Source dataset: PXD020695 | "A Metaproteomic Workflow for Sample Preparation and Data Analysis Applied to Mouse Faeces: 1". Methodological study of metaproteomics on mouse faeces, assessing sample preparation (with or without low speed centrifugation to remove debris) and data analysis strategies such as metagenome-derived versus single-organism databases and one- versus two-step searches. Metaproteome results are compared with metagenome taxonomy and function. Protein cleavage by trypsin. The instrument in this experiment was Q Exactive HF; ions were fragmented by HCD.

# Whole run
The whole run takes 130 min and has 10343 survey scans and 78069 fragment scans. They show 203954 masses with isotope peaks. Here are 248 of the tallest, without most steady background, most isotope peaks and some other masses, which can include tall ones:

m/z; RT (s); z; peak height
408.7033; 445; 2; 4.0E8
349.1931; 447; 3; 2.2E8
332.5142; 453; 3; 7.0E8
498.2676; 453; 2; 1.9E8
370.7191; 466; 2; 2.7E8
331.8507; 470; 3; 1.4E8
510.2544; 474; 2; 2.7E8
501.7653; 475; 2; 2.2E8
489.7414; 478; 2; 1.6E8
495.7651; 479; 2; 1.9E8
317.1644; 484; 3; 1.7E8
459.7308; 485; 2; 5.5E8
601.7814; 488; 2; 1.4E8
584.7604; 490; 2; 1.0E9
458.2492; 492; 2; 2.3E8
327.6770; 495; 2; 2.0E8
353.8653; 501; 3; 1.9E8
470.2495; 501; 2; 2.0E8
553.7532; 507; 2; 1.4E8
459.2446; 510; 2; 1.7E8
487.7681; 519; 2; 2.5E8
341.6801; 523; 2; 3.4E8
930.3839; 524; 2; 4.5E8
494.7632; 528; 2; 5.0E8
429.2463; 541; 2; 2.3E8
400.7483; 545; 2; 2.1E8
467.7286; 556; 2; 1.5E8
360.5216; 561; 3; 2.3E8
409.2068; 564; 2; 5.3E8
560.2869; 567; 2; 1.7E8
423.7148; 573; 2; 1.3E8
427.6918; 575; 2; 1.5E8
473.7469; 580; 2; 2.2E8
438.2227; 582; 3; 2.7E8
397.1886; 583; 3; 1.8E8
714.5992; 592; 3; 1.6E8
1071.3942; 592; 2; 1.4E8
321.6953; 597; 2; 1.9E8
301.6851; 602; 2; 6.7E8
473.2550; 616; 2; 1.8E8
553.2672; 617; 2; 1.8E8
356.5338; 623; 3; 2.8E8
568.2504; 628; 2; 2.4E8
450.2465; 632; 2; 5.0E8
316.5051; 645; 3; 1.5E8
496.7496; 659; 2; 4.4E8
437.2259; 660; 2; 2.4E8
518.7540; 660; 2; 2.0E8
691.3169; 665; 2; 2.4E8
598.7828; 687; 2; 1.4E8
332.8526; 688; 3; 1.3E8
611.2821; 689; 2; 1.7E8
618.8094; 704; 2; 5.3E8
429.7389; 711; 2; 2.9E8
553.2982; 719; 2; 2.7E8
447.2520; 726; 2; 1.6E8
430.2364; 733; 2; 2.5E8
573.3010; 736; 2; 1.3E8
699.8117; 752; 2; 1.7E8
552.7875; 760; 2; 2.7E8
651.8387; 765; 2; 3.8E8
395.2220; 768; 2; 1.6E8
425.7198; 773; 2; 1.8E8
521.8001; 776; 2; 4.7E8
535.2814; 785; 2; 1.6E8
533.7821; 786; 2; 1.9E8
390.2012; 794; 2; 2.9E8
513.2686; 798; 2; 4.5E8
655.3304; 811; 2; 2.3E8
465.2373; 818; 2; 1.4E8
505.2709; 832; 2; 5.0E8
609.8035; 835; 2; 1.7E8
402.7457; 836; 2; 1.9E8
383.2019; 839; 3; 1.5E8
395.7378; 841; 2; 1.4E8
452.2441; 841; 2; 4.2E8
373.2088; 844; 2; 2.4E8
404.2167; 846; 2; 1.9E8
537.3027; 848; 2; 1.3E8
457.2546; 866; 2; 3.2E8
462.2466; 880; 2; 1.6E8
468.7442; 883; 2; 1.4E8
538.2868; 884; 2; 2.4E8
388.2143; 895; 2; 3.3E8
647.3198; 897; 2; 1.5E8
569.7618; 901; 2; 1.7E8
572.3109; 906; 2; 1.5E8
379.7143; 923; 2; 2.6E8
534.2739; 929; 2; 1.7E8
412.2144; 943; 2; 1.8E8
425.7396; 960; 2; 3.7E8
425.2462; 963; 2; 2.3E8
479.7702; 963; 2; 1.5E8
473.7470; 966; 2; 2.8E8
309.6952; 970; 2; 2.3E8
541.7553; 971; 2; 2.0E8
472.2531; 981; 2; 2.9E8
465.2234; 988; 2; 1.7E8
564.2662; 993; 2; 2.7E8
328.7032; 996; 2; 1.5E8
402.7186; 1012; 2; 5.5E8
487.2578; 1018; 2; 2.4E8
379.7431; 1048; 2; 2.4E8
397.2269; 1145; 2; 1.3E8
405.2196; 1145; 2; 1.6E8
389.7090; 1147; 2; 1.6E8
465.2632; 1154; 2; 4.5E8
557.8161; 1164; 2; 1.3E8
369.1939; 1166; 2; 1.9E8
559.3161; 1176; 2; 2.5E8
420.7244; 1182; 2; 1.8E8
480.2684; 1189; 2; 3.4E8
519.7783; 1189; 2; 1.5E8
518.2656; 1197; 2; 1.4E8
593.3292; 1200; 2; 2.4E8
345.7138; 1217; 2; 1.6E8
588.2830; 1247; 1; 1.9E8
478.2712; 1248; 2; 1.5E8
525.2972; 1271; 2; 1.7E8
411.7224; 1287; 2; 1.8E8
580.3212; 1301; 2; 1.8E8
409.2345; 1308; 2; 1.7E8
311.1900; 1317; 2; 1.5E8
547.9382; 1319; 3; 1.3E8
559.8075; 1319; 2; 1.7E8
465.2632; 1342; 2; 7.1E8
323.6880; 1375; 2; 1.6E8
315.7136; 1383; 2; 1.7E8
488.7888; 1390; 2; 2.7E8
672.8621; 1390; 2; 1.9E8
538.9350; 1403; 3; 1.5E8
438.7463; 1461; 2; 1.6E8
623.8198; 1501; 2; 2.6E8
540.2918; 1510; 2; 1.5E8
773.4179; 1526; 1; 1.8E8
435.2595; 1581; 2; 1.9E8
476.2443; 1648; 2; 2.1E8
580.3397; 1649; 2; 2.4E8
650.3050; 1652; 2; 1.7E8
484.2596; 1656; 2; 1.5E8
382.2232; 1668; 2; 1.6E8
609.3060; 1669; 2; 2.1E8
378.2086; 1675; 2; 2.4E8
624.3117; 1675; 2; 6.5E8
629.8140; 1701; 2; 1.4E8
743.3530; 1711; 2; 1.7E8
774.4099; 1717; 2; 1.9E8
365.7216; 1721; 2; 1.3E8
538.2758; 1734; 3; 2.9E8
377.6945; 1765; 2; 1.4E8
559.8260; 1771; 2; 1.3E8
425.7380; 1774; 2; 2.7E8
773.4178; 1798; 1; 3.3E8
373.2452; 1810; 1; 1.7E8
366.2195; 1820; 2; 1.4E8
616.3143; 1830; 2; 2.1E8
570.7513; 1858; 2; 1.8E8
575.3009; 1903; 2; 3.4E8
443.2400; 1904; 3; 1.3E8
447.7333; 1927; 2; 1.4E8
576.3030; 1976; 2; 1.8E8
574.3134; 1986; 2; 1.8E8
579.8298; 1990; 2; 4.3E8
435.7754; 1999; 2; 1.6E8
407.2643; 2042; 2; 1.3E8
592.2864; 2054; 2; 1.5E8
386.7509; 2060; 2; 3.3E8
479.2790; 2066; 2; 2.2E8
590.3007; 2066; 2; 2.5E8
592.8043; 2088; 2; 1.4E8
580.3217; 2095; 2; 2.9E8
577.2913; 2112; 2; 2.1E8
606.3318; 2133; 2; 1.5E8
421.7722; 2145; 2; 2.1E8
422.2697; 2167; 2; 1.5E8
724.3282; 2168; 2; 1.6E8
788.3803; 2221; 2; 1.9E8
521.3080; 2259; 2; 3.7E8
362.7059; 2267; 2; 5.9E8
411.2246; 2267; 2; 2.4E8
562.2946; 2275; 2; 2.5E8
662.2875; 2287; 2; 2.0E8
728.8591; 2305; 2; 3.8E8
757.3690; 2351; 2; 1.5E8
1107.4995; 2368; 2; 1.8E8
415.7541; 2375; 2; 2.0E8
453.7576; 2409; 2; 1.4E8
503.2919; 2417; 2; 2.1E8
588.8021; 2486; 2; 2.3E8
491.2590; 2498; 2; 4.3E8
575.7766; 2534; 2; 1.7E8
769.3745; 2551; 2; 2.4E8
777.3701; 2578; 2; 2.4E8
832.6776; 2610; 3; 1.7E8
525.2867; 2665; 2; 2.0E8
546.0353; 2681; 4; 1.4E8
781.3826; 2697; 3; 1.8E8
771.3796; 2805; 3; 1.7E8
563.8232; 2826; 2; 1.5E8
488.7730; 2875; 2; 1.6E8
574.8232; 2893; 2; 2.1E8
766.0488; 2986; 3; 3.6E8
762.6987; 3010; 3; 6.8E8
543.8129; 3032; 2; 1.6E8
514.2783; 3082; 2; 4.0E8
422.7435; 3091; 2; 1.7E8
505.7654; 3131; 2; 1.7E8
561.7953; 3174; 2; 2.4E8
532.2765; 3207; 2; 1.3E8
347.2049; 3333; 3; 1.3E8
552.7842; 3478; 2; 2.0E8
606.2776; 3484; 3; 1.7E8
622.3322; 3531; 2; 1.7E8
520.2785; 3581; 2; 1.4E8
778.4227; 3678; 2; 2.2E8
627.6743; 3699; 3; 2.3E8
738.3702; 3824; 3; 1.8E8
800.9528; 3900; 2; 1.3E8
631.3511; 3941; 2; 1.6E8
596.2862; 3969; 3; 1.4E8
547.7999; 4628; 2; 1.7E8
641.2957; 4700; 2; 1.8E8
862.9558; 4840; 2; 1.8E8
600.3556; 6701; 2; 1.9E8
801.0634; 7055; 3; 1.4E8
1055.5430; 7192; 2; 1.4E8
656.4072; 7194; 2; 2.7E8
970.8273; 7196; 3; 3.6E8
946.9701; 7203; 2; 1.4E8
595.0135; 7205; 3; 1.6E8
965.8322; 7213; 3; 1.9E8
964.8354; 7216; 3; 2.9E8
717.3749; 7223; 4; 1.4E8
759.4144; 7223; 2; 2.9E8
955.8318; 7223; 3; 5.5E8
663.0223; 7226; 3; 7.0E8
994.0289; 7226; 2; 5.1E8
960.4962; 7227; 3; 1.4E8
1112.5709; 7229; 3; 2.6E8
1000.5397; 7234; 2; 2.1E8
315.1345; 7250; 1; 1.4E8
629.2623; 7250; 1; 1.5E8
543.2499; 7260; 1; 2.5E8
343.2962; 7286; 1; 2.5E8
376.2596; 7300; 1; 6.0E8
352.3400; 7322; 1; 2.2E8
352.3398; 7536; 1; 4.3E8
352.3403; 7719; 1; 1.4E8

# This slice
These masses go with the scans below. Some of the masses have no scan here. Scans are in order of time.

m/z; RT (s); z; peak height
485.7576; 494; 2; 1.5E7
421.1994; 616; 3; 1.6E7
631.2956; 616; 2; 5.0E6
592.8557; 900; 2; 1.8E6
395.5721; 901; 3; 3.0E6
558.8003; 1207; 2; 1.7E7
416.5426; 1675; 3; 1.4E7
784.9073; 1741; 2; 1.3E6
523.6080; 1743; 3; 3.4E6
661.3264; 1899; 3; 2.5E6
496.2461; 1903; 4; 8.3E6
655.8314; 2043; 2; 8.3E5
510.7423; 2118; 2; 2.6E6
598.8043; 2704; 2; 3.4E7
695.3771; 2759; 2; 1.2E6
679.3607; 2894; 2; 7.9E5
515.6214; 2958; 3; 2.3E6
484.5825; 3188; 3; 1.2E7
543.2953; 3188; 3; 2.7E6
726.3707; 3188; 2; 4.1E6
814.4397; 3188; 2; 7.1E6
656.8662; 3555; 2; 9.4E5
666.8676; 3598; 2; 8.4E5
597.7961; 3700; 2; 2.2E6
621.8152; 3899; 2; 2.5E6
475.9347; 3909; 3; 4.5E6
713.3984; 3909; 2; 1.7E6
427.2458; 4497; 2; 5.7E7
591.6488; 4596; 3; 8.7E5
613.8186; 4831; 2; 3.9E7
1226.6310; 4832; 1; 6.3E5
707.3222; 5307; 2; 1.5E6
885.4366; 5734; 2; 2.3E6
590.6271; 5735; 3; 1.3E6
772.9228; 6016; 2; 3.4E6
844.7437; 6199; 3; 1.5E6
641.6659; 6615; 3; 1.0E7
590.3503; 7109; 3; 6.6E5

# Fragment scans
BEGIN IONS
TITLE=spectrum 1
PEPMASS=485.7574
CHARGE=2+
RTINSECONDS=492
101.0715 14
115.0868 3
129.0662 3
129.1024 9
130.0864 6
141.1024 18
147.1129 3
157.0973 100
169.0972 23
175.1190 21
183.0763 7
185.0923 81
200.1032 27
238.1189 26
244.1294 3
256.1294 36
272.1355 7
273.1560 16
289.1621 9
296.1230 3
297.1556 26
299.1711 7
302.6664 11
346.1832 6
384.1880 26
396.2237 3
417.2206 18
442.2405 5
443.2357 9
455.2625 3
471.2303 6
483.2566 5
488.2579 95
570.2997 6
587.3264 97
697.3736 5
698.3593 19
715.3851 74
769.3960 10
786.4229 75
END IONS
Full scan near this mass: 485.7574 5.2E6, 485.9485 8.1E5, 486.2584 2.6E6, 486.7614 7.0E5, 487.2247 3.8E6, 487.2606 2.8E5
Best candidate: SPAQVAQNR (almost certain)
Ions assigned:
101.07 Q immonium
141.10 internal PA-CO
157.10 a2
169.10 internal PA
175.12 y1
185.09 b2
200.10 internal AQ
238.12 b3-H2O
256.13 b3
272.14 y2-NH3
289.16 y2
297.16 internal PAQ
299.17 internal AQV
384.19 b4
396.22 internal PAQV
417.22 y3
442.24 y8++
455.26 a5
471.23 y4-NH3
483.26 b5
488.26 y4
570.30 y5-NH3
587.33 y5
698.36 y6-NH3
715.39 y6
769.40 y7-NH3
786.42 y7

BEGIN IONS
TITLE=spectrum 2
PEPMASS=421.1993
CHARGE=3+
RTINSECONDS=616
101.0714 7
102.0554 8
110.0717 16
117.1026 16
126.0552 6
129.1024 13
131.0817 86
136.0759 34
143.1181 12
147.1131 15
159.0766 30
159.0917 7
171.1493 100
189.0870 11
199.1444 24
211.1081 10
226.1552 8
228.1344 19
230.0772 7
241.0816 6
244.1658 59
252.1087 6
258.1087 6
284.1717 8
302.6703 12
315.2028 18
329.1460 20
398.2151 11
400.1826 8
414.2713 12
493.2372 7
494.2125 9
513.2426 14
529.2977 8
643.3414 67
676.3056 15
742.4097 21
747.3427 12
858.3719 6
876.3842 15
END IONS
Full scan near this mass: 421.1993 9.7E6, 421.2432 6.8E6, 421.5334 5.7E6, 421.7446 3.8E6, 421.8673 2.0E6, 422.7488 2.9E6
Best candidate: SAVQEAYDNHK (almost certain)
Ions assigned:
101.07 Q immonium
102.06 E immonium
110.07 H immonium
129.10 y1-H2O
131.08 a2
136.08 Y immonium
147.11 y1
159.08 b2
284.17 y2
329.15 internal QEA
398.22 y3
494.21 y8-NH3++
513.24 y4
676.31 y5
747.34 y6
858.37 y7-H2O
876.38 y7

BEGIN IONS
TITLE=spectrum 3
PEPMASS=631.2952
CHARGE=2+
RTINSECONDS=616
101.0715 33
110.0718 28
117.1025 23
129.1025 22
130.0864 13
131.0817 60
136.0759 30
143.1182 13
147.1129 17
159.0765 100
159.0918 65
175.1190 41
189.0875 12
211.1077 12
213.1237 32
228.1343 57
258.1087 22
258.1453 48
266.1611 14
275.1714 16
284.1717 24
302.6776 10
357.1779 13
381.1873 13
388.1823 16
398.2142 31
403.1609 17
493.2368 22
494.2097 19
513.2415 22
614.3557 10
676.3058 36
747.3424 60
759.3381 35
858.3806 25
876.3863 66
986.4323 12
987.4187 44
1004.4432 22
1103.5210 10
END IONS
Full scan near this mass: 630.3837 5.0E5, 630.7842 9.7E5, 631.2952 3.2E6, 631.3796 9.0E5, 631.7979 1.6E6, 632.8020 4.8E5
Same neutral mass as scan 2, in a different charge state and at about the same time. The peaks in common include that scan's b2, y1, y2, y3, y4, y5, y6 and y7.
Best candidate: SAVQEAYDNHK (almost certain)
Ions assigned:
101.07 Q immonium
110.07 H immonium
129.10 y1-H2O
130.09 y1-NH3
131.08 a2
136.08 Y immonium
147.11 y1
159.08 b2
228.13 internal VQ
258.11 internal QE
258.15 b3
266.16 y2-H2O
284.17 y2
357.18 internal VQE
381.19 y3-NH3
398.21 y3
494.21 y8-NH3++
513.24 y4
676.31 y5
747.34 y6
858.38 y7-H2O
876.39 y7
986.43 y8-H2O
987.42 y8-NH3
1004.44 y8
1103.52 y9

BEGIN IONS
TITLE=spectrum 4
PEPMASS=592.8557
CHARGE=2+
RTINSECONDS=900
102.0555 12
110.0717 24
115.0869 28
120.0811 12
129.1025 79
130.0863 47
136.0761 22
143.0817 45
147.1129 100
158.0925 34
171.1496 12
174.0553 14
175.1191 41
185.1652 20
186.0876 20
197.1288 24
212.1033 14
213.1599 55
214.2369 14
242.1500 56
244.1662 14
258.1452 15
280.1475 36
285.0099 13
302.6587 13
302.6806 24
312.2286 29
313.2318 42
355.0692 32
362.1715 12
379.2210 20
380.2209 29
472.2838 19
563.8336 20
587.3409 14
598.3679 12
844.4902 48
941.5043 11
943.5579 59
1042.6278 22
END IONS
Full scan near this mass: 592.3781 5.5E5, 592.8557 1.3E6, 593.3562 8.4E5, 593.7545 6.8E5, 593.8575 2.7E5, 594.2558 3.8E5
Best candidate: AAVVTRPLTEK (almost certain)
Ions assigned:
102.06 E immonium
115.09 a2
129.10 y1-H2O
130.09 y1-NH3
143.08 b2
147.11 y1
242.15 b3
258.15 y2-H2O
472.28 y8++
587.34 y5
598.37 b6
844.49 y7
943.56 y8
1042.63 y9

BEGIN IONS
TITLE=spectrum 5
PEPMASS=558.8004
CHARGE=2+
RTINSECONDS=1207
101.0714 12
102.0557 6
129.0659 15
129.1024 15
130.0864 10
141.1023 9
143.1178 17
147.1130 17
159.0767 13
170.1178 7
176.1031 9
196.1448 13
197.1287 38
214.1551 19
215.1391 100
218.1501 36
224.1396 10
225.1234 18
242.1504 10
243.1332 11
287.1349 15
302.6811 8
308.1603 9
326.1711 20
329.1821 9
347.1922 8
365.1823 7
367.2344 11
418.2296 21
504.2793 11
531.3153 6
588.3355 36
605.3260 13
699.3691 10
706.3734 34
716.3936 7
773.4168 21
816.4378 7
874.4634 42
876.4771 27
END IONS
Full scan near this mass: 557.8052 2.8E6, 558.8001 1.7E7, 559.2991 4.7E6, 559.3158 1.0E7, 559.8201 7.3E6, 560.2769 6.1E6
Best candidate: EITGQGLAEAK (almost certain)
Ions assigned:
101.07 Q immonium
102.06 a1
129.10 y1-H2O
130.09 y1-NH3
147.11 y1
159.08 internal TG
215.14 a2
218.15 y2
225.12 b2-H2O
242.15 internal GLA
243.13 b2
287.13 internal TGQ
326.17 b3-H2O
329.18 y3-H2O
347.19 y3
418.23 y4
531.32 y5
588.34 y6
699.37 b7
716.39 y7
773.42 y8
874.46 y9

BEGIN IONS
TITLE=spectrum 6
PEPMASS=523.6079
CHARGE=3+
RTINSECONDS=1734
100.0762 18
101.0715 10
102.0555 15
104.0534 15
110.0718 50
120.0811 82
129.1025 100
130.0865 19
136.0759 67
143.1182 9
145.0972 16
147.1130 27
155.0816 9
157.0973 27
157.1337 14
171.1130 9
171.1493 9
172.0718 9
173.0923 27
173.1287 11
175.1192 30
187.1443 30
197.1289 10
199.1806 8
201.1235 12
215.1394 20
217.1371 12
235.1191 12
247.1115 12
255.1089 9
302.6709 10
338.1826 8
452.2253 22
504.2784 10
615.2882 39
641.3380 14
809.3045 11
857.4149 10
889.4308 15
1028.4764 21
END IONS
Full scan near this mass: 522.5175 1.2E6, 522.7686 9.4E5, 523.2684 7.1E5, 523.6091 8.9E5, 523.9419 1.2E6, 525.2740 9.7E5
Best candidate: ATIGVVGNSEHSLER (highly likely)
Ions assigned:
102.06 E immonium
110.07 H immonium
145.10 a2
155.08 b2-H2O
173.09 b2
175.12 y1
338.18 internal HSL
504.28 y4
641.34 y5
857.41 y7
1028.48 y9

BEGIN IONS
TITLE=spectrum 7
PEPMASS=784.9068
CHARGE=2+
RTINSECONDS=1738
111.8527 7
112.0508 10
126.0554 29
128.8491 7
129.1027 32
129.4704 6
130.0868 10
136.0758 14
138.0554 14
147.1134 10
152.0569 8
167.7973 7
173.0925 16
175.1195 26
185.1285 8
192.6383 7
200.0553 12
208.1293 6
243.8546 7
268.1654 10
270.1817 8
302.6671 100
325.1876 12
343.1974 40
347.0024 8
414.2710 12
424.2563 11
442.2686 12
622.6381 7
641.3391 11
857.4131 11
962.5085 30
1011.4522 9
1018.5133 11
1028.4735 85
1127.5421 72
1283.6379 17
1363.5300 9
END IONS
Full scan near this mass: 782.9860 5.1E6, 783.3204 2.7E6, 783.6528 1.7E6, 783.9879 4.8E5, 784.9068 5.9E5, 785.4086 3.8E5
The same neutral mass as scan 6, in a different charge state and at about the same time. Recurring here: that scan's b2, y1, y5, y7 and y9.
Best candidate: ATIGVVGNSEHSLER (almost certain)
Ions assigned:
173.09 b2
175.12 y1
268.17 b3-H2O
270.18 internal IGV
325.19 b4-H2O
343.20 b4
414.27 a5
424.26 b5-H2O
442.27 b5
641.34 y5
857.41 y7
1011.45 y9-NH3
1028.47 y9
1127.54 y10
1283.64 y12

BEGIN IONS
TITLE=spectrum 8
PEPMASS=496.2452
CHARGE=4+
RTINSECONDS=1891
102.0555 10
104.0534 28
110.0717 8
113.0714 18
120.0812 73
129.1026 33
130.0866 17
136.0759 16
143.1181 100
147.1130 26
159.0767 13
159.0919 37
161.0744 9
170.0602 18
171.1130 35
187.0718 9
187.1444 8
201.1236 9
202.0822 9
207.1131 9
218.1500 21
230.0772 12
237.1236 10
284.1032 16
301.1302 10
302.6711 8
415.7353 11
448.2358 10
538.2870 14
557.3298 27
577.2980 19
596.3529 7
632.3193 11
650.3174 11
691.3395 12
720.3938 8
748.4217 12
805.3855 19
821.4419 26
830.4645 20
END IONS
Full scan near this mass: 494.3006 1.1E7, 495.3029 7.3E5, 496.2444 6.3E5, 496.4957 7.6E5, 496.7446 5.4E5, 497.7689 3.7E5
Best candidate: GLFSNEAGMGSTPHAHAVAK (highly likely)
Ions assigned:
102.06 E immonium
104.05 M immonium
110.07 H immonium
120.08 F immonium
129.10 y1-H2O
130.09 y1-NH3
143.12 a2
147.11 y1
171.11 b2
201.12 y2-NH3
202.08 internal SN
218.15 y2
415.74 y8++
538.29 y11++
596.35 y6
632.32 y13++
830.46 y8

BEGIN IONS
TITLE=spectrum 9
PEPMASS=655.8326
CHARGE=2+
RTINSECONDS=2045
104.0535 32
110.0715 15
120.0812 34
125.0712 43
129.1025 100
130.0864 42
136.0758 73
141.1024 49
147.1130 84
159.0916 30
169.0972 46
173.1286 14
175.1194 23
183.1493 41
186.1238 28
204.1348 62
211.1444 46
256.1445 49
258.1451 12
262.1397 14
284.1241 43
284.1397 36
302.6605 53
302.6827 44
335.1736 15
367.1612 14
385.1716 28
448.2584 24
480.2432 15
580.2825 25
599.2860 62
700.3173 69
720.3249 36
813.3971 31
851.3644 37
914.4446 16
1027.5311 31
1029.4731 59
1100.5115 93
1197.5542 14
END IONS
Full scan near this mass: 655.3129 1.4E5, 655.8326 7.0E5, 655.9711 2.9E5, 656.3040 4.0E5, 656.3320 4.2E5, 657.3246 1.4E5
Best candidate: LPADTISTSYDK (almost certain)
Ions assigned:
129.10 y1-H2O
130.09 y1-NH3
136.08 Y immonium
141.10 internal PA-CO
147.11 y1
169.10 internal PA
183.15 a2
211.14 b2
262.14 y2
284.12 internal PAD
385.17 internal PADT
480.24 b5-H2O
599.29 y11++
700.32 y6
813.40 y7
914.44 y8
1029.47 y9
1100.51 y10
1197.55 y11

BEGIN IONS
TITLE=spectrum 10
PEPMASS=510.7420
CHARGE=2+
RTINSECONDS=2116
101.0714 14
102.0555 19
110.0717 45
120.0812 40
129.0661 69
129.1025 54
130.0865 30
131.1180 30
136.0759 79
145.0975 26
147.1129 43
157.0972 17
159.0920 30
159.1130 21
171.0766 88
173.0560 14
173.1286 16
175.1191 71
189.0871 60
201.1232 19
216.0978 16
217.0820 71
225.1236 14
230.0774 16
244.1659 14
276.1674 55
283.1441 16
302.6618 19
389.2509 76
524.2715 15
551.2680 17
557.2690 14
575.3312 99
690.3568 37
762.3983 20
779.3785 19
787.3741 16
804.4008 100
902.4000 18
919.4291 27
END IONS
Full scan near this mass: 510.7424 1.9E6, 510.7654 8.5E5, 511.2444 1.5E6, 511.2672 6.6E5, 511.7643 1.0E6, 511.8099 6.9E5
Best candidate: TDNDWLTR (almost certain)
Ions assigned:
159.09 W immonium
175.12 y1
189.09 a2
217.08 b2
230.08 internal DN
276.17 y2
389.25 y3
575.33 y4
690.36 y5
787.37 y6-NH3
804.40 y6
902.40 y7-NH3
919.43 y7

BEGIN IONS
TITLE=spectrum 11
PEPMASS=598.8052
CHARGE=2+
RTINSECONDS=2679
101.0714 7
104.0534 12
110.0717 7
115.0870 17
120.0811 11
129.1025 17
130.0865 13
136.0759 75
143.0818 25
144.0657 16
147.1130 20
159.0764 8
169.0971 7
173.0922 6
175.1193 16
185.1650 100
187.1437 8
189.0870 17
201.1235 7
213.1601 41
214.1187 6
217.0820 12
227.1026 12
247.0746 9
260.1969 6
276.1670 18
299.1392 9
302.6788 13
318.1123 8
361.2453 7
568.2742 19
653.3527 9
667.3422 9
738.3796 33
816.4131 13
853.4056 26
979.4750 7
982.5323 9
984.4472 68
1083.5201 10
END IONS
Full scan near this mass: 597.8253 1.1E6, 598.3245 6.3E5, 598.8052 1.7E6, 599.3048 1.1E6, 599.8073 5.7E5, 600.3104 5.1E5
Best candidate: IVMDAIYDTR (almost certain)
Ions assigned:
104.05 M immonium
136.08 Y immonium
175.12 y1
185.17 a2
189.09 internal DT-CO
213.16 b2
217.08 internal DT
247.07 internal MD
276.17 y2
318.11 internal MDA
667.34 y5
738.38 y6
853.41 y7
984.45 y8
1083.52 y9

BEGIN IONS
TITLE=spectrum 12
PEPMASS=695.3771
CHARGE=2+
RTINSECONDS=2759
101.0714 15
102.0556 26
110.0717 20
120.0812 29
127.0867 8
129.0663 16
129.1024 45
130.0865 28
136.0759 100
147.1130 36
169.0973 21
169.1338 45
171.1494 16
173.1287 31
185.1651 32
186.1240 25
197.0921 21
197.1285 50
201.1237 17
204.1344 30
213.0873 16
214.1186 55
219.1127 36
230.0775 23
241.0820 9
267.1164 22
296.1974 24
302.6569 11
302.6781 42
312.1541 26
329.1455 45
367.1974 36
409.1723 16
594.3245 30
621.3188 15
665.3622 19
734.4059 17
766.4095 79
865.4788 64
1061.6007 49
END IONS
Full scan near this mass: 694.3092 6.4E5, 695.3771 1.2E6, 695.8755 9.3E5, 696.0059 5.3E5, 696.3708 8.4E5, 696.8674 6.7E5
Best candidate: VNDPVVTAGGIYGK (almost certain)
Ions assigned:
101.07 internal AG-CO
129.07 internal AG
129.10 y1-H2O
130.09 y1-NH3
136.08 Y immonium
147.11 y1
169.13 internal PV-CO
173.13 internal VT-CO
186.12 a2
197.09 b2-NH3
197.13 internal PV
201.12 internal VT
204.13 y2
213.09 internal DP
214.12 b2
230.08 internal ND
296.20 internal PVV
312.15 internal DPV
329.15 b3
367.20 y3
409.17 b4-NH3
594.32 y6
665.36 y7
766.41 y8
865.48 y9
1061.60 y11

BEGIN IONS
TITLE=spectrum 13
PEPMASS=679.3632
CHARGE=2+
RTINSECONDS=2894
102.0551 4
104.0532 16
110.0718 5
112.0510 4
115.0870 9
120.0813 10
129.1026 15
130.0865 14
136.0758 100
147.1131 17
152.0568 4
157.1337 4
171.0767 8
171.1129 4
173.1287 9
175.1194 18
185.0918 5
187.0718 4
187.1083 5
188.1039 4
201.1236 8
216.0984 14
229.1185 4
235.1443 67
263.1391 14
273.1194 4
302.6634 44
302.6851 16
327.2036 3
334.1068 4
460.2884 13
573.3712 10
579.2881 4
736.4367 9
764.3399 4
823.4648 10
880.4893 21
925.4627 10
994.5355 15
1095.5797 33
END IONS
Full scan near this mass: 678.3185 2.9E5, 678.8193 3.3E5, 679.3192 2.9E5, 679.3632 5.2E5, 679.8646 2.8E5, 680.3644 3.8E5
Best candidate: YVTNGSYLATIR (almost certain)
Ions assigned:
136.08 Y immonium
173.13 internal VT-CO
175.12 y1
188.10 internal TN-CO
201.12 internal VT
216.10 internal TN
235.14 a2
263.14 b2
273.12 internal TNG
460.29 y4
573.37 y5
736.44 y6
823.46 y7
880.49 y8
994.54 y9
1095.58 y10

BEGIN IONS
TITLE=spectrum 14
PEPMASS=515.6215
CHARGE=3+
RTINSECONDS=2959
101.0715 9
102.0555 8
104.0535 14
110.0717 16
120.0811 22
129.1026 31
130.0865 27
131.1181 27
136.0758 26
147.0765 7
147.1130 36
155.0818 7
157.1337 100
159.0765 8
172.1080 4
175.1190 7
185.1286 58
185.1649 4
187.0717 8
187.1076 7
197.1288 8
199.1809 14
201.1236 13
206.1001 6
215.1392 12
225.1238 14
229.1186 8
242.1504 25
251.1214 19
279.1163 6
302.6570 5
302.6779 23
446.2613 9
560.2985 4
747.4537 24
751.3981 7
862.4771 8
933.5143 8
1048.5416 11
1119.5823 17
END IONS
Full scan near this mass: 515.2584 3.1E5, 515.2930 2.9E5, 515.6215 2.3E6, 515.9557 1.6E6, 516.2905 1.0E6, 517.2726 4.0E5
Best candidate: ALLQADADYRPALK (almost certain)
Ions assigned:
101.07 Q immonium
129.10 y1-H2O
130.09 y1-NH3
136.08 Y immonium
147.11 y1
157.13 a2
159.08 internal AD-CO
185.13 b2
187.07 internal AD
242.15 internal LQ
560.30 y10++
747.45 y6
862.48 y7
933.51 y8
1048.54 y9
1119.58 y10

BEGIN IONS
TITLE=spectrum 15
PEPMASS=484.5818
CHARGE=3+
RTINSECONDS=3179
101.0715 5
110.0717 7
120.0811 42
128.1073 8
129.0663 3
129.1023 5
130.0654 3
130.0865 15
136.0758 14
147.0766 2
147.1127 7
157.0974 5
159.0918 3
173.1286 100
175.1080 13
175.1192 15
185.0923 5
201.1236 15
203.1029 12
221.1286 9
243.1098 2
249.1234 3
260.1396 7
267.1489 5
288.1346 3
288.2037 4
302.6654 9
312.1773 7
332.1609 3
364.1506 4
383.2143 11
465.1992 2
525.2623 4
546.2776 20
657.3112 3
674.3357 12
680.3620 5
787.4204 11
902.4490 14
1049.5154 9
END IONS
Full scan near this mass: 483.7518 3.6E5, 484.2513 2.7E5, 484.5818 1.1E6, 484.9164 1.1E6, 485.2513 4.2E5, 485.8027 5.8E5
Best candidate: SITTFDLQYAHR (almost certain)
Ions assigned:
101.07 Q immonium
110.07 H immonium
120.08 F immonium
136.08 Y immonium
173.13 a2
175.11 internal TT-CO
175.12 y1
185.09 internal TT-H2O
201.12 b2
203.10 internal TT
221.13 internal TF-CO
249.12 internal TF
312.18 y2
364.15 internal TFD
383.21 y3
465.20 internal TTFD
525.26 y8++
546.28 y4
657.31 y5-NH3
674.34 y5
787.42 y6
902.45 y7
1049.52 y8

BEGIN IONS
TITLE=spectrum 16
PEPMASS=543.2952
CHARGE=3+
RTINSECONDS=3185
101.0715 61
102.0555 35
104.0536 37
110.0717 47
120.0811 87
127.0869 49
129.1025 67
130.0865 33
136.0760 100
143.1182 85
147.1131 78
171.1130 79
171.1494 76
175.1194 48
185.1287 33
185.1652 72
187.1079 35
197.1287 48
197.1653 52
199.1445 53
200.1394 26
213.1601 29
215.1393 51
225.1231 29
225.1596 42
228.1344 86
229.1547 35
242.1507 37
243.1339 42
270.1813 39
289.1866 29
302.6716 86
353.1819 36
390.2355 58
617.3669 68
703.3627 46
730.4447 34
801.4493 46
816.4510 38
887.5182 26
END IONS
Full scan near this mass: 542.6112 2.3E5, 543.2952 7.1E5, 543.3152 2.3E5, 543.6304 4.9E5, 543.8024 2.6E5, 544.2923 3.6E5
Best candidate: EIQNQADVINITAAK (highly likely)
Ions assigned:
101.07 Q immonium
102.06 a1
129.10 y1-H2O
130.09 y1-NH3
147.11 y1
187.11 y4-NH3++
200.14 y2-H2O
215.14 a2
225.12 b2-H2O
243.13 b2
289.19 y3
353.18 b3-H2O
390.24 y4
617.37 y6
730.44 y7

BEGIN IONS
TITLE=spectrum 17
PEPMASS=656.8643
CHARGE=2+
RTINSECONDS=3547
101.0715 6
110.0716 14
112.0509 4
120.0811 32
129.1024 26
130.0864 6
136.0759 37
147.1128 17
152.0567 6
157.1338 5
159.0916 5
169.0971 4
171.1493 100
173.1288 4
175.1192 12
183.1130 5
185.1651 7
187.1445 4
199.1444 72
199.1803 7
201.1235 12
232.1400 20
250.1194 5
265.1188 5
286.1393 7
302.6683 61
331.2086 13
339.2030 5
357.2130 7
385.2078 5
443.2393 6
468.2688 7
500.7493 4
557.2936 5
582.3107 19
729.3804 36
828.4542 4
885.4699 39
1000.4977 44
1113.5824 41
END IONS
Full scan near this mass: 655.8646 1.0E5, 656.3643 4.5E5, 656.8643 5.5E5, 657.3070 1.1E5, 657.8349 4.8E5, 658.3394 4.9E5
Best candidate: VVLDGVFNHVGR at M+1 (almost certain)
Ions assigned:
110.07 H immonium
120.08 F immonium
171.15 a2
175.12 y1
199.14 b2
232.14 y2
286.14 internal LDG
331.21 y3
385.21 internal VLDG
443.24 y8++
468.27 y4
500.75 y9++
557.29 y10++
582.31 y5
729.38 y6
828.45 y7
885.47 y8
1000.50 y9
1113.58 y10

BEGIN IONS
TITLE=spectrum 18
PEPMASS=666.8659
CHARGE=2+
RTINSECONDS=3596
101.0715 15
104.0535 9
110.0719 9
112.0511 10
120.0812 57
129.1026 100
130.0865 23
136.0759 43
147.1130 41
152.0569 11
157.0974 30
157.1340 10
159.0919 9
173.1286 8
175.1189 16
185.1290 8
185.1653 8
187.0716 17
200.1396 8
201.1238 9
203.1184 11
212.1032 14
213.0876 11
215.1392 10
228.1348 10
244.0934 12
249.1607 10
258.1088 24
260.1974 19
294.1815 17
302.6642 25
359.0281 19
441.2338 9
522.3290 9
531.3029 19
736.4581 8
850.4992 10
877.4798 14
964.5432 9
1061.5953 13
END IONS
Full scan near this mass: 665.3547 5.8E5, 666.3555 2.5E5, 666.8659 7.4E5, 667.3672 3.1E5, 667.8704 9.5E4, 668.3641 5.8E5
Best candidate: GVDPNNTLYVLK (almost certain)
Ions assigned:
129.10 a2
130.09 y1-NH3
136.08 Y immonium
147.11 y1
157.10 b2
212.10 internal PN
213.09 internal DP
215.14 internal TL
260.20 y2
522.33 y4
531.30 y9++
736.46 y6
850.50 y7
964.54 y8
1061.60 y9

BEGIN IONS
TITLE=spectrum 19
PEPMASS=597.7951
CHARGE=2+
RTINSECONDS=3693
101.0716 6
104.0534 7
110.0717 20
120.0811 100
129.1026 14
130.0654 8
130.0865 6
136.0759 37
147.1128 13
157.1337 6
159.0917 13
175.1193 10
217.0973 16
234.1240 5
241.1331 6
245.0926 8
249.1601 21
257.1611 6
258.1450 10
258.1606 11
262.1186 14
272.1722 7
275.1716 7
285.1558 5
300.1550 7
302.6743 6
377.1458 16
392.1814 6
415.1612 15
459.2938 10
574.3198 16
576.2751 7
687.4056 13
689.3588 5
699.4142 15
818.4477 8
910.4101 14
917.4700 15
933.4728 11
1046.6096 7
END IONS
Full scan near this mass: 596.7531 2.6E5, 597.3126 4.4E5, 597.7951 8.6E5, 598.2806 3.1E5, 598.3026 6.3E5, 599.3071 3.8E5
Best candidate: FNDMIDALQK (almost certain)
Ions assigned:
101.07 Q immonium
104.05 M immonium
120.08 F immonium
129.10 y1-H2O
130.09 y1-NH3
147.11 y1
234.12 a2
245.09 b2-NH3
257.16 y2-H2O
258.15 y2-NH3
262.12 b2
275.17 y2
300.16 internal IDA
377.15 b3
459.29 y4
574.32 y5
687.41 y6
818.45 y7
933.47 y8

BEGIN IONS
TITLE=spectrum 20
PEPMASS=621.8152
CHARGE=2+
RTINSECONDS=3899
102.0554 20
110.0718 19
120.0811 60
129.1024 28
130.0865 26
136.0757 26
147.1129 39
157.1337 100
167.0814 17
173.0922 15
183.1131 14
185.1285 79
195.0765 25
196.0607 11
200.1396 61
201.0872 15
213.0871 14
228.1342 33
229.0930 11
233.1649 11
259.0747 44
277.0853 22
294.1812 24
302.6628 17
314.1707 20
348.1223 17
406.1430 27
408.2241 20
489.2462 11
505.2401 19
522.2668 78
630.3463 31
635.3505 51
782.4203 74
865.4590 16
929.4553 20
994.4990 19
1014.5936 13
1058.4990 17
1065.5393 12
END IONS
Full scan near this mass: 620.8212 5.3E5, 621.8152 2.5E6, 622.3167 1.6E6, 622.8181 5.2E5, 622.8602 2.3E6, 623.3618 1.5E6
Best candidate: LAEM(+15.99)FINNFK (almost certain)
Ions assigned:
102.06 E immonium
120.08 F immonium
129.10 y1-H2O
130.09 y1-NH3
147.11 y1
157.13 a2
173.09 internal AE-CO
185.13 b2
200.14 internal IN-CO
201.09 internal AE
228.13 internal IN
229.09 internal NN
259.07 internal EM(+15.99)-H2O
277.09 internal EM(+15.99)
294.18 y2
314.17 b3
348.12 internal AEM(+15.99)
408.22 y3
489.25 internal FINN
505.24 y4-NH3
522.27 y4
635.35 y5
782.42 y6
865.46 y7-CH4SO
929.46 y7
994.50 y8-CH4SO
1058.50 y8
1065.54 y9-CH4SO

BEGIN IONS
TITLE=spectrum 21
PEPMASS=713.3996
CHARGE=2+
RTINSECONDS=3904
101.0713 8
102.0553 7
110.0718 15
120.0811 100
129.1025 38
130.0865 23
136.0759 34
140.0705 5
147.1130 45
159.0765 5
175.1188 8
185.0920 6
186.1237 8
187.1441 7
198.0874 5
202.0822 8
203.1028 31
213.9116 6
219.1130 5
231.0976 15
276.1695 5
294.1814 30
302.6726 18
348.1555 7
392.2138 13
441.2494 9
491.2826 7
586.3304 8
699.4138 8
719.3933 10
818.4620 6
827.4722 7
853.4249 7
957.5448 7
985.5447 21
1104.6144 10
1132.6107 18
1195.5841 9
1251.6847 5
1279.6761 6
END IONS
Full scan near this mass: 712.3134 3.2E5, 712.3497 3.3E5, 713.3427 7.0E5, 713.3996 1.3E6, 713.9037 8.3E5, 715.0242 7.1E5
Best candidate: RTNTILQSAFFK (almost certain)
Ions assigned:
101.07 Q immonium
120.08 F immonium
129.10 y1-H2O
130.09 y1-NH3
147.11 y1
159.08 internal SA
219.11 internal AF
276.17 y2-H2O
294.18 y2
441.25 y3
586.33 b5
699.41 b6
827.47 b7
957.54 a9
985.54 b9
1104.61 a10
1132.61 b10
1251.68 a11
1279.68 b11

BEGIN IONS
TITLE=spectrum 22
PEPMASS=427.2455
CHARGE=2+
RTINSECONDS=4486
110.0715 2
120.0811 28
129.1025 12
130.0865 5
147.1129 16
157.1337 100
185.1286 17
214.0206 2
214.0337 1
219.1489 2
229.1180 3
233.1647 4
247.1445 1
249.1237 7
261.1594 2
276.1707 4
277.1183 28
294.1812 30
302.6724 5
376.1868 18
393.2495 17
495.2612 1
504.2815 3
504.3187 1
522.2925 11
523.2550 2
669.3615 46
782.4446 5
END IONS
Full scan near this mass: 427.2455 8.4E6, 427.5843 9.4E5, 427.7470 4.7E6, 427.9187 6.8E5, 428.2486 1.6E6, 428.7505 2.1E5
Best candidate: AIFEVFK (about even); or ALFEVFK (about even)
Ions assigned (first sequence):
120.08 F immonium
129.10 y1-H2O
130.09 y1-NH3
147.11 y1
157.13 a2
185.13 b2
219.15 internal VF-CO
229.12 internal EV
233.16 internal IF-CO
247.14 internal VF
249.12 internal FE-CO
261.16 internal IF
276.17 y2-H2O
277.12 internal FE
294.18 y2
376.19 internal FEV
393.25 y3
504.28 y4-H2O
522.29 y4
523.26 internal FEVF
669.36 y5
782.44 y6

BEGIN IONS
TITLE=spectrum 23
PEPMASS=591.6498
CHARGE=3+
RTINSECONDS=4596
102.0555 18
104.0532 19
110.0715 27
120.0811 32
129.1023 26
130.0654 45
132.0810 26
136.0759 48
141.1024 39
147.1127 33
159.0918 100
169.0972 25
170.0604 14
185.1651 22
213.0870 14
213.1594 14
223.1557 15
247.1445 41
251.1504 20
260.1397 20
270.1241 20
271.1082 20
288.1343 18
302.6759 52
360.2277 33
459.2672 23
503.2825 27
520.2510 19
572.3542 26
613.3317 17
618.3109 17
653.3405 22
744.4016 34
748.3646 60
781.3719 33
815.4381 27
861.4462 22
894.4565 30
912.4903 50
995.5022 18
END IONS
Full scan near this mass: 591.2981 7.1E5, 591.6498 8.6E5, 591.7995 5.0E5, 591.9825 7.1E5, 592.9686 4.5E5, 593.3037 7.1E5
Best candidate: no peptide assigned

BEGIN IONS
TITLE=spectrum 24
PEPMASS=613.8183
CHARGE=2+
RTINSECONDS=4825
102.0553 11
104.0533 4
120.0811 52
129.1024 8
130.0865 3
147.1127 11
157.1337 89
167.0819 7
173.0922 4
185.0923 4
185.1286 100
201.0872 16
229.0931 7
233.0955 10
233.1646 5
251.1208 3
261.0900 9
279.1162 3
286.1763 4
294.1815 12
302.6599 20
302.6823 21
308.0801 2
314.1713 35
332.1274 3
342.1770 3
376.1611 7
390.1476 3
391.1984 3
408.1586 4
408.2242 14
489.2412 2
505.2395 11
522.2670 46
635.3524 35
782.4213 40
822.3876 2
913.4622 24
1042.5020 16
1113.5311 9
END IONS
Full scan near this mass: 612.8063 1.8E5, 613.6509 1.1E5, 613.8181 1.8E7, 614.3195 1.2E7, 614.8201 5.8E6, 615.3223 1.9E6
Relative to scan 20, the neutral mass is about 15.99 Da lighter. The peaks in common include scan 20's b2, b3, y1, y2, y3, y4, y5 and y6. Moved by the same mass: scan 20's y7 to 913.46, y8 to 1042.50.
Best candidate: LAEMFINNFK (almost certain)
Ions assigned:
102.06 E immonium
104.05 M immonium
120.08 F immonium
129.10 y1-H2O
130.09 y1-NH3
147.11 y1
157.13 a2
173.09 internal AE-CO
185.13 b2
201.09 internal AE
229.09 internal NN
233.10 internal EM-CO
251.12 internal MF-CO
261.09 internal EM
279.12 internal MF
286.18 a3
294.18 y2
314.17 b3
332.13 internal AEM
342.18 internal INN
376.16 internal NNF
390.15 internal EMF-H2O
391.20 y3-NH3
408.16 internal EMF
408.22 y3
505.24 y4-NH3
522.27 y4
635.35 y5
782.42 y6
913.46 y7
1042.50 y8
1113.53 y9

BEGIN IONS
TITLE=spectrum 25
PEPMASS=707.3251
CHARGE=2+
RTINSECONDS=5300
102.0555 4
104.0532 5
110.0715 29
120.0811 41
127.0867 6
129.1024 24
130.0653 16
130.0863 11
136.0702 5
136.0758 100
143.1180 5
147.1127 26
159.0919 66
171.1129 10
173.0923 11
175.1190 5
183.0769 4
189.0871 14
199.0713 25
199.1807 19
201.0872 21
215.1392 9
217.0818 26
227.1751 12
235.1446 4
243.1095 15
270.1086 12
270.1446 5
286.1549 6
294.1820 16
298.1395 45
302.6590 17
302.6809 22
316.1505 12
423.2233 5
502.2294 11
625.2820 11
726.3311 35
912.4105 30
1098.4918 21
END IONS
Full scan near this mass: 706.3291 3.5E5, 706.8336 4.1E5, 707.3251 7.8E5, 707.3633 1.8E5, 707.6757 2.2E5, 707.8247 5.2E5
Best candidate: DTVWWTSDEFK (almost certain)
Ions assigned:
102.06 E immonium
120.08 F immonium
129.10 y1-H2O
130.09 y1-NH3
147.11 y1
159.09 W immonium
189.09 a2
199.07 b2-H2O
217.08 b2
286.15 internal VW
294.18 y2
298.14 b3-H2O
316.15 b3
423.22 y3
502.23 b4
625.28 y5
726.33 y6
912.41 y7
1098.49 y8

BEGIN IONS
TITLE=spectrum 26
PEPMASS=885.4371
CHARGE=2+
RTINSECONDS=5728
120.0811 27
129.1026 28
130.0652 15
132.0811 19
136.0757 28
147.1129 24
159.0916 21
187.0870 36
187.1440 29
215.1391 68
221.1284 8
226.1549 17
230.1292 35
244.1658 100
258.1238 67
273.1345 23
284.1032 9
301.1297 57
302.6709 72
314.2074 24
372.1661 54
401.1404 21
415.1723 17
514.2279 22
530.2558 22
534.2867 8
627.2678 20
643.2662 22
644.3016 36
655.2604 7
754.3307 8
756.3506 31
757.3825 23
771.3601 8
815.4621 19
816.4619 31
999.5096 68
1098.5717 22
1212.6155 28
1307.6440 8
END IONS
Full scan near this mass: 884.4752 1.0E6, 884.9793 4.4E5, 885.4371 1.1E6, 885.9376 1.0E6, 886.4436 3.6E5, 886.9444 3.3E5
Best candidate: AWNWNVIEINGNDPK (almost certain)
Ions assigned:
129.10 y1-H2O
147.11 y1
159.09 W immonium
226.15 y2-H2O
230.13 a2
244.17 y2
258.12 b2
273.13 internal WN-CO
301.13 internal WN
372.17 b3
401.14 internal NGND
415.17 internal NWN
530.26 y5
627.27 y6-NH3
644.30 y6
655.26 b5-NH3
754.33 b6-NH3
757.38 y7
771.36 b6
999.51 y9
1098.57 y10
1212.62 y11

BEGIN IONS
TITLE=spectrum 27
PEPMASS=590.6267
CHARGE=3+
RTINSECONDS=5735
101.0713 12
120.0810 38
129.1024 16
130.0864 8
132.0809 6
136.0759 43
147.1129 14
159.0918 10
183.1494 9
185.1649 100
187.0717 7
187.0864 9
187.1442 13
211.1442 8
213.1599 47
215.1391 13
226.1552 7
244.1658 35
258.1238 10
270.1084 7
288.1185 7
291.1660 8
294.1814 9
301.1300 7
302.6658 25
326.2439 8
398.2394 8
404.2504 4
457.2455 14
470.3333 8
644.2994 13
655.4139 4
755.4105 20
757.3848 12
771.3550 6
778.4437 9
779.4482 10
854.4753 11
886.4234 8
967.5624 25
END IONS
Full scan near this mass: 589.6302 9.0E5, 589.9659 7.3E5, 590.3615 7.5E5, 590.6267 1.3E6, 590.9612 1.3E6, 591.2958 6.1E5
The same neutral mass as scan 26, at another charge and at about the same time. Recurring here: scan 26's b2, b6, y1, y2, y6 and y7.
Best candidate: AWNWNVIEINGNDPK (almost certain)
Ions assigned:
129.10 y1-H2O
130.09 y1-NH3
147.11 y1
159.09 W immonium
226.16 y2-H2O
244.17 y2
258.12 b2
644.30 y6
757.38 y7
771.36 b6
886.42 y8

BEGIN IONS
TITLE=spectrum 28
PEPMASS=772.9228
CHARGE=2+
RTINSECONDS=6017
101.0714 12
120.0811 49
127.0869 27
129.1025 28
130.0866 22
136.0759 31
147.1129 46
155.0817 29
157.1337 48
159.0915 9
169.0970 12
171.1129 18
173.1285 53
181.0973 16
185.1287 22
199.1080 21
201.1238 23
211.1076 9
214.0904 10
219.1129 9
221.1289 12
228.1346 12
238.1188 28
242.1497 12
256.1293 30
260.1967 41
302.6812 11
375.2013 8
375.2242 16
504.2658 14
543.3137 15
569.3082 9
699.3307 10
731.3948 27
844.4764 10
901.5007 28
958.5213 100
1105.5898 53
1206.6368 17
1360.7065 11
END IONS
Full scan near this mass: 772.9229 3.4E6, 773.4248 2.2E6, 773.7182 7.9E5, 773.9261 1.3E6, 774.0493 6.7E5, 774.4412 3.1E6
Best candidate: ALGPTFGGINLEDIK (almost certain)
Ions assigned:
120.08 F immonium
127.09 internal GP-CO
129.10 y1-H2O
130.09 y1-NH3
147.11 y1
155.08 internal GP
157.13 a2
171.11 internal LG
181.10 internal PT-H2O
185.13 b2
199.11 internal PT
228.13 internal IN
238.12 internal GPT-H2O
242.15 b3
256.13 internal GPT
260.20 y2
375.20 internal FGGI
375.22 y3
504.27 y4
569.31 b6-H2O
731.39 y6
844.48 y7
901.50 y8
958.52 y9
1105.59 y10
1206.64 y11
1360.71 y13

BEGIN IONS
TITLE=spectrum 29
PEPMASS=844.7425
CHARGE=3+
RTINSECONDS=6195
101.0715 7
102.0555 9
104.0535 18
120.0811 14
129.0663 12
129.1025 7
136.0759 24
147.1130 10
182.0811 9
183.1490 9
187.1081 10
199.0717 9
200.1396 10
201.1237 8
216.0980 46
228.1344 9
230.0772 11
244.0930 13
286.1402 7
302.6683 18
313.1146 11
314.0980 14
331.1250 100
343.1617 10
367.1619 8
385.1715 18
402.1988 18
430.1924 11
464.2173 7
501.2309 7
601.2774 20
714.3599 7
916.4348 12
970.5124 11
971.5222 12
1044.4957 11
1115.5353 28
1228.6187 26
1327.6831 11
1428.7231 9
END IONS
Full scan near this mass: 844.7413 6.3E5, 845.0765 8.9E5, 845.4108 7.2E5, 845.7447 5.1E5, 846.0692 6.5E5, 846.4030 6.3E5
Best candidate: TNDVAGDGTTTATVLAQAMIHEGMK (more likely than not)
Ions assigned:
101.07 Q immonium
102.06 E immonium
104.05 M immonium
129.07 internal AG
129.10 y1-H2O
147.11 y1
199.07 b2-NH3
201.12 internal TV
216.10 b2
228.13 internal VAG
230.08 internal ND
244.09 internal AGD
286.14 internal DVA
313.11 b3-H2O
314.10 b3-NH3
331.13 b3
343.16 internal DVAG
402.20 a4
430.19 b4
464.22 y4
501.23 b5
601.28 y5
714.36 y6
916.43 y8
1044.50 y9
1115.54 y10
1228.62 y11
1327.68 y12
1428.72 y13

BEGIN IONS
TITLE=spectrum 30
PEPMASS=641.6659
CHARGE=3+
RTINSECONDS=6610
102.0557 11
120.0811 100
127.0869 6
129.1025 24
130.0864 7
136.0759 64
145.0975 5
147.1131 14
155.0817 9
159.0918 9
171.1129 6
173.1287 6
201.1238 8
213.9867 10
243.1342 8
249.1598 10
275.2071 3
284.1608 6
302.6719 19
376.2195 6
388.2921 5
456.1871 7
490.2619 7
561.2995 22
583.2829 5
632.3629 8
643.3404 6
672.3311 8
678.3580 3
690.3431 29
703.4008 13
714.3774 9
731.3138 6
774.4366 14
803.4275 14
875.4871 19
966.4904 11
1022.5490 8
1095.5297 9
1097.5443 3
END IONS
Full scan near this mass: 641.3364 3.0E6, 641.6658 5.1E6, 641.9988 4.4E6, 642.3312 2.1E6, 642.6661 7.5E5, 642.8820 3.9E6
Best candidate: ISTVQNAIEYIEANTQK at M+1 (almost certain)
Ions assigned:
102.06 E immonium
129.10 y1-H2O
130.09 y1-NH3
136.08 Y immonium
147.11 y1
173.13 a2
201.12 b2
243.13 internal IE
284.16 b3-H2O
376.22 y3
490.26 y4
561.30 y5
643.34 b6
672.33 y6-H2O
690.34 y6
714.38 b7
803.43 y7
966.49 y8
1095.53 y9

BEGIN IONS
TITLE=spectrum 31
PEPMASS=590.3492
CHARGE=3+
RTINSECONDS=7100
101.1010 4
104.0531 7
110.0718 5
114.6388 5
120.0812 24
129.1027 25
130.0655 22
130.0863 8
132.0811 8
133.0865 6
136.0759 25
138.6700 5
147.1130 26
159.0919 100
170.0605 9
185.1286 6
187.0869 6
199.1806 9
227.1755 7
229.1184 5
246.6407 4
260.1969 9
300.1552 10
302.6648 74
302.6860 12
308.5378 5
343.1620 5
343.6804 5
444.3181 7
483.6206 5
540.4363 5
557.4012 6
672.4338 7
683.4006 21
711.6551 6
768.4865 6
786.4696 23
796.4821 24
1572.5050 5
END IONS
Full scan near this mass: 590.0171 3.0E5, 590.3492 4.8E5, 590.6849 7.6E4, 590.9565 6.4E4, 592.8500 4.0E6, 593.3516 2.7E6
Best candidate: WNRLLLWNDIAIIK at M+1 (almost certain)
Ions assigned:
129.10 y1-H2O
130.09 y1-NH3
147.11 y1
159.09 W immonium
185.13 internal IA
199.18 internal LL-CO
227.18 internal LL
229.12 b3++
260.20 y2
300.16 internal DIA
343.16 internal NDI
444.32 y4
557.40 y5
672.43 y6
683.40 b5
768.49 a6
786.47 y7
796.48 b6

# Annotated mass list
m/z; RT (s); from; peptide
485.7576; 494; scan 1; SPAQVAQNR
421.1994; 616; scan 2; SAVQEAYDNHK
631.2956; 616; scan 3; SAVQEAYDNHK
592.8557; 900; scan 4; AAVVTRPLTEK
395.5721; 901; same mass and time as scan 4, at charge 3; AAVVTRPLTEK
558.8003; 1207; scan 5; EITGQGLAEAK
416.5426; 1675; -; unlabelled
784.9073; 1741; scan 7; ATIGVVGNSEHSLER
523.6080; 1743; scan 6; ATIGVVGNSEHSLER
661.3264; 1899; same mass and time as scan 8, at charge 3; GLFSNEAGMGSTPHAHAVAK
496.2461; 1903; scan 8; GLFSNEAGMGSTPHAHAVAK
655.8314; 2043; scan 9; LPADTISTSYDK
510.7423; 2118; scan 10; TDNDWLTR
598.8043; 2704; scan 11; IVMDAIYDTR
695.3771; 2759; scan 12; VNDPVVTAGGIYGK
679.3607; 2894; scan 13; YVTNGSYLATIR
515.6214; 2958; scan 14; ALLQADADYRPALK
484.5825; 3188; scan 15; SITTFDLQYAHR
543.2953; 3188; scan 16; EIQNQADVINITAAK
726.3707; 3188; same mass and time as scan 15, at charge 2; SITTFDLQYAHR
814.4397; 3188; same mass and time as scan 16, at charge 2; EIQNQADVINITAAK
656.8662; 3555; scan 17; VVLDGVFNHVGR at M+1
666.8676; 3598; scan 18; GVDPNNTLYVLK
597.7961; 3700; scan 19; FNDMIDALQK
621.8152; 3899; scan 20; LAEM(+15.99)FINNFK
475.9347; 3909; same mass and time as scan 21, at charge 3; RTNTILQSAFFK
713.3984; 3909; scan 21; RTNTILQSAFFK
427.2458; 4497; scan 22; AIFEVFK (I or L uncertain)
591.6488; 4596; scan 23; unlabelled
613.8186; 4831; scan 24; LAEMFINNFK
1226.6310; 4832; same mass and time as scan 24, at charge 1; LAEMFINNFK
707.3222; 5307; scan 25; DTVWWTSDEFK
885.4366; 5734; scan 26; AWNWNVIEINGNDPK
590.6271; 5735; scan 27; AWNWNVIEINGNDPK
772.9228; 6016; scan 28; ALGPTFGGINLEDIK
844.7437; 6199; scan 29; TNDVAGDGTTTATVLAQAMIHEGMK (uncertain)
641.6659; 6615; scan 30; ISTVQNAIEYIEANTQK at M+1
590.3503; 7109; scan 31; WNRLLLWNDIAIIK at M+1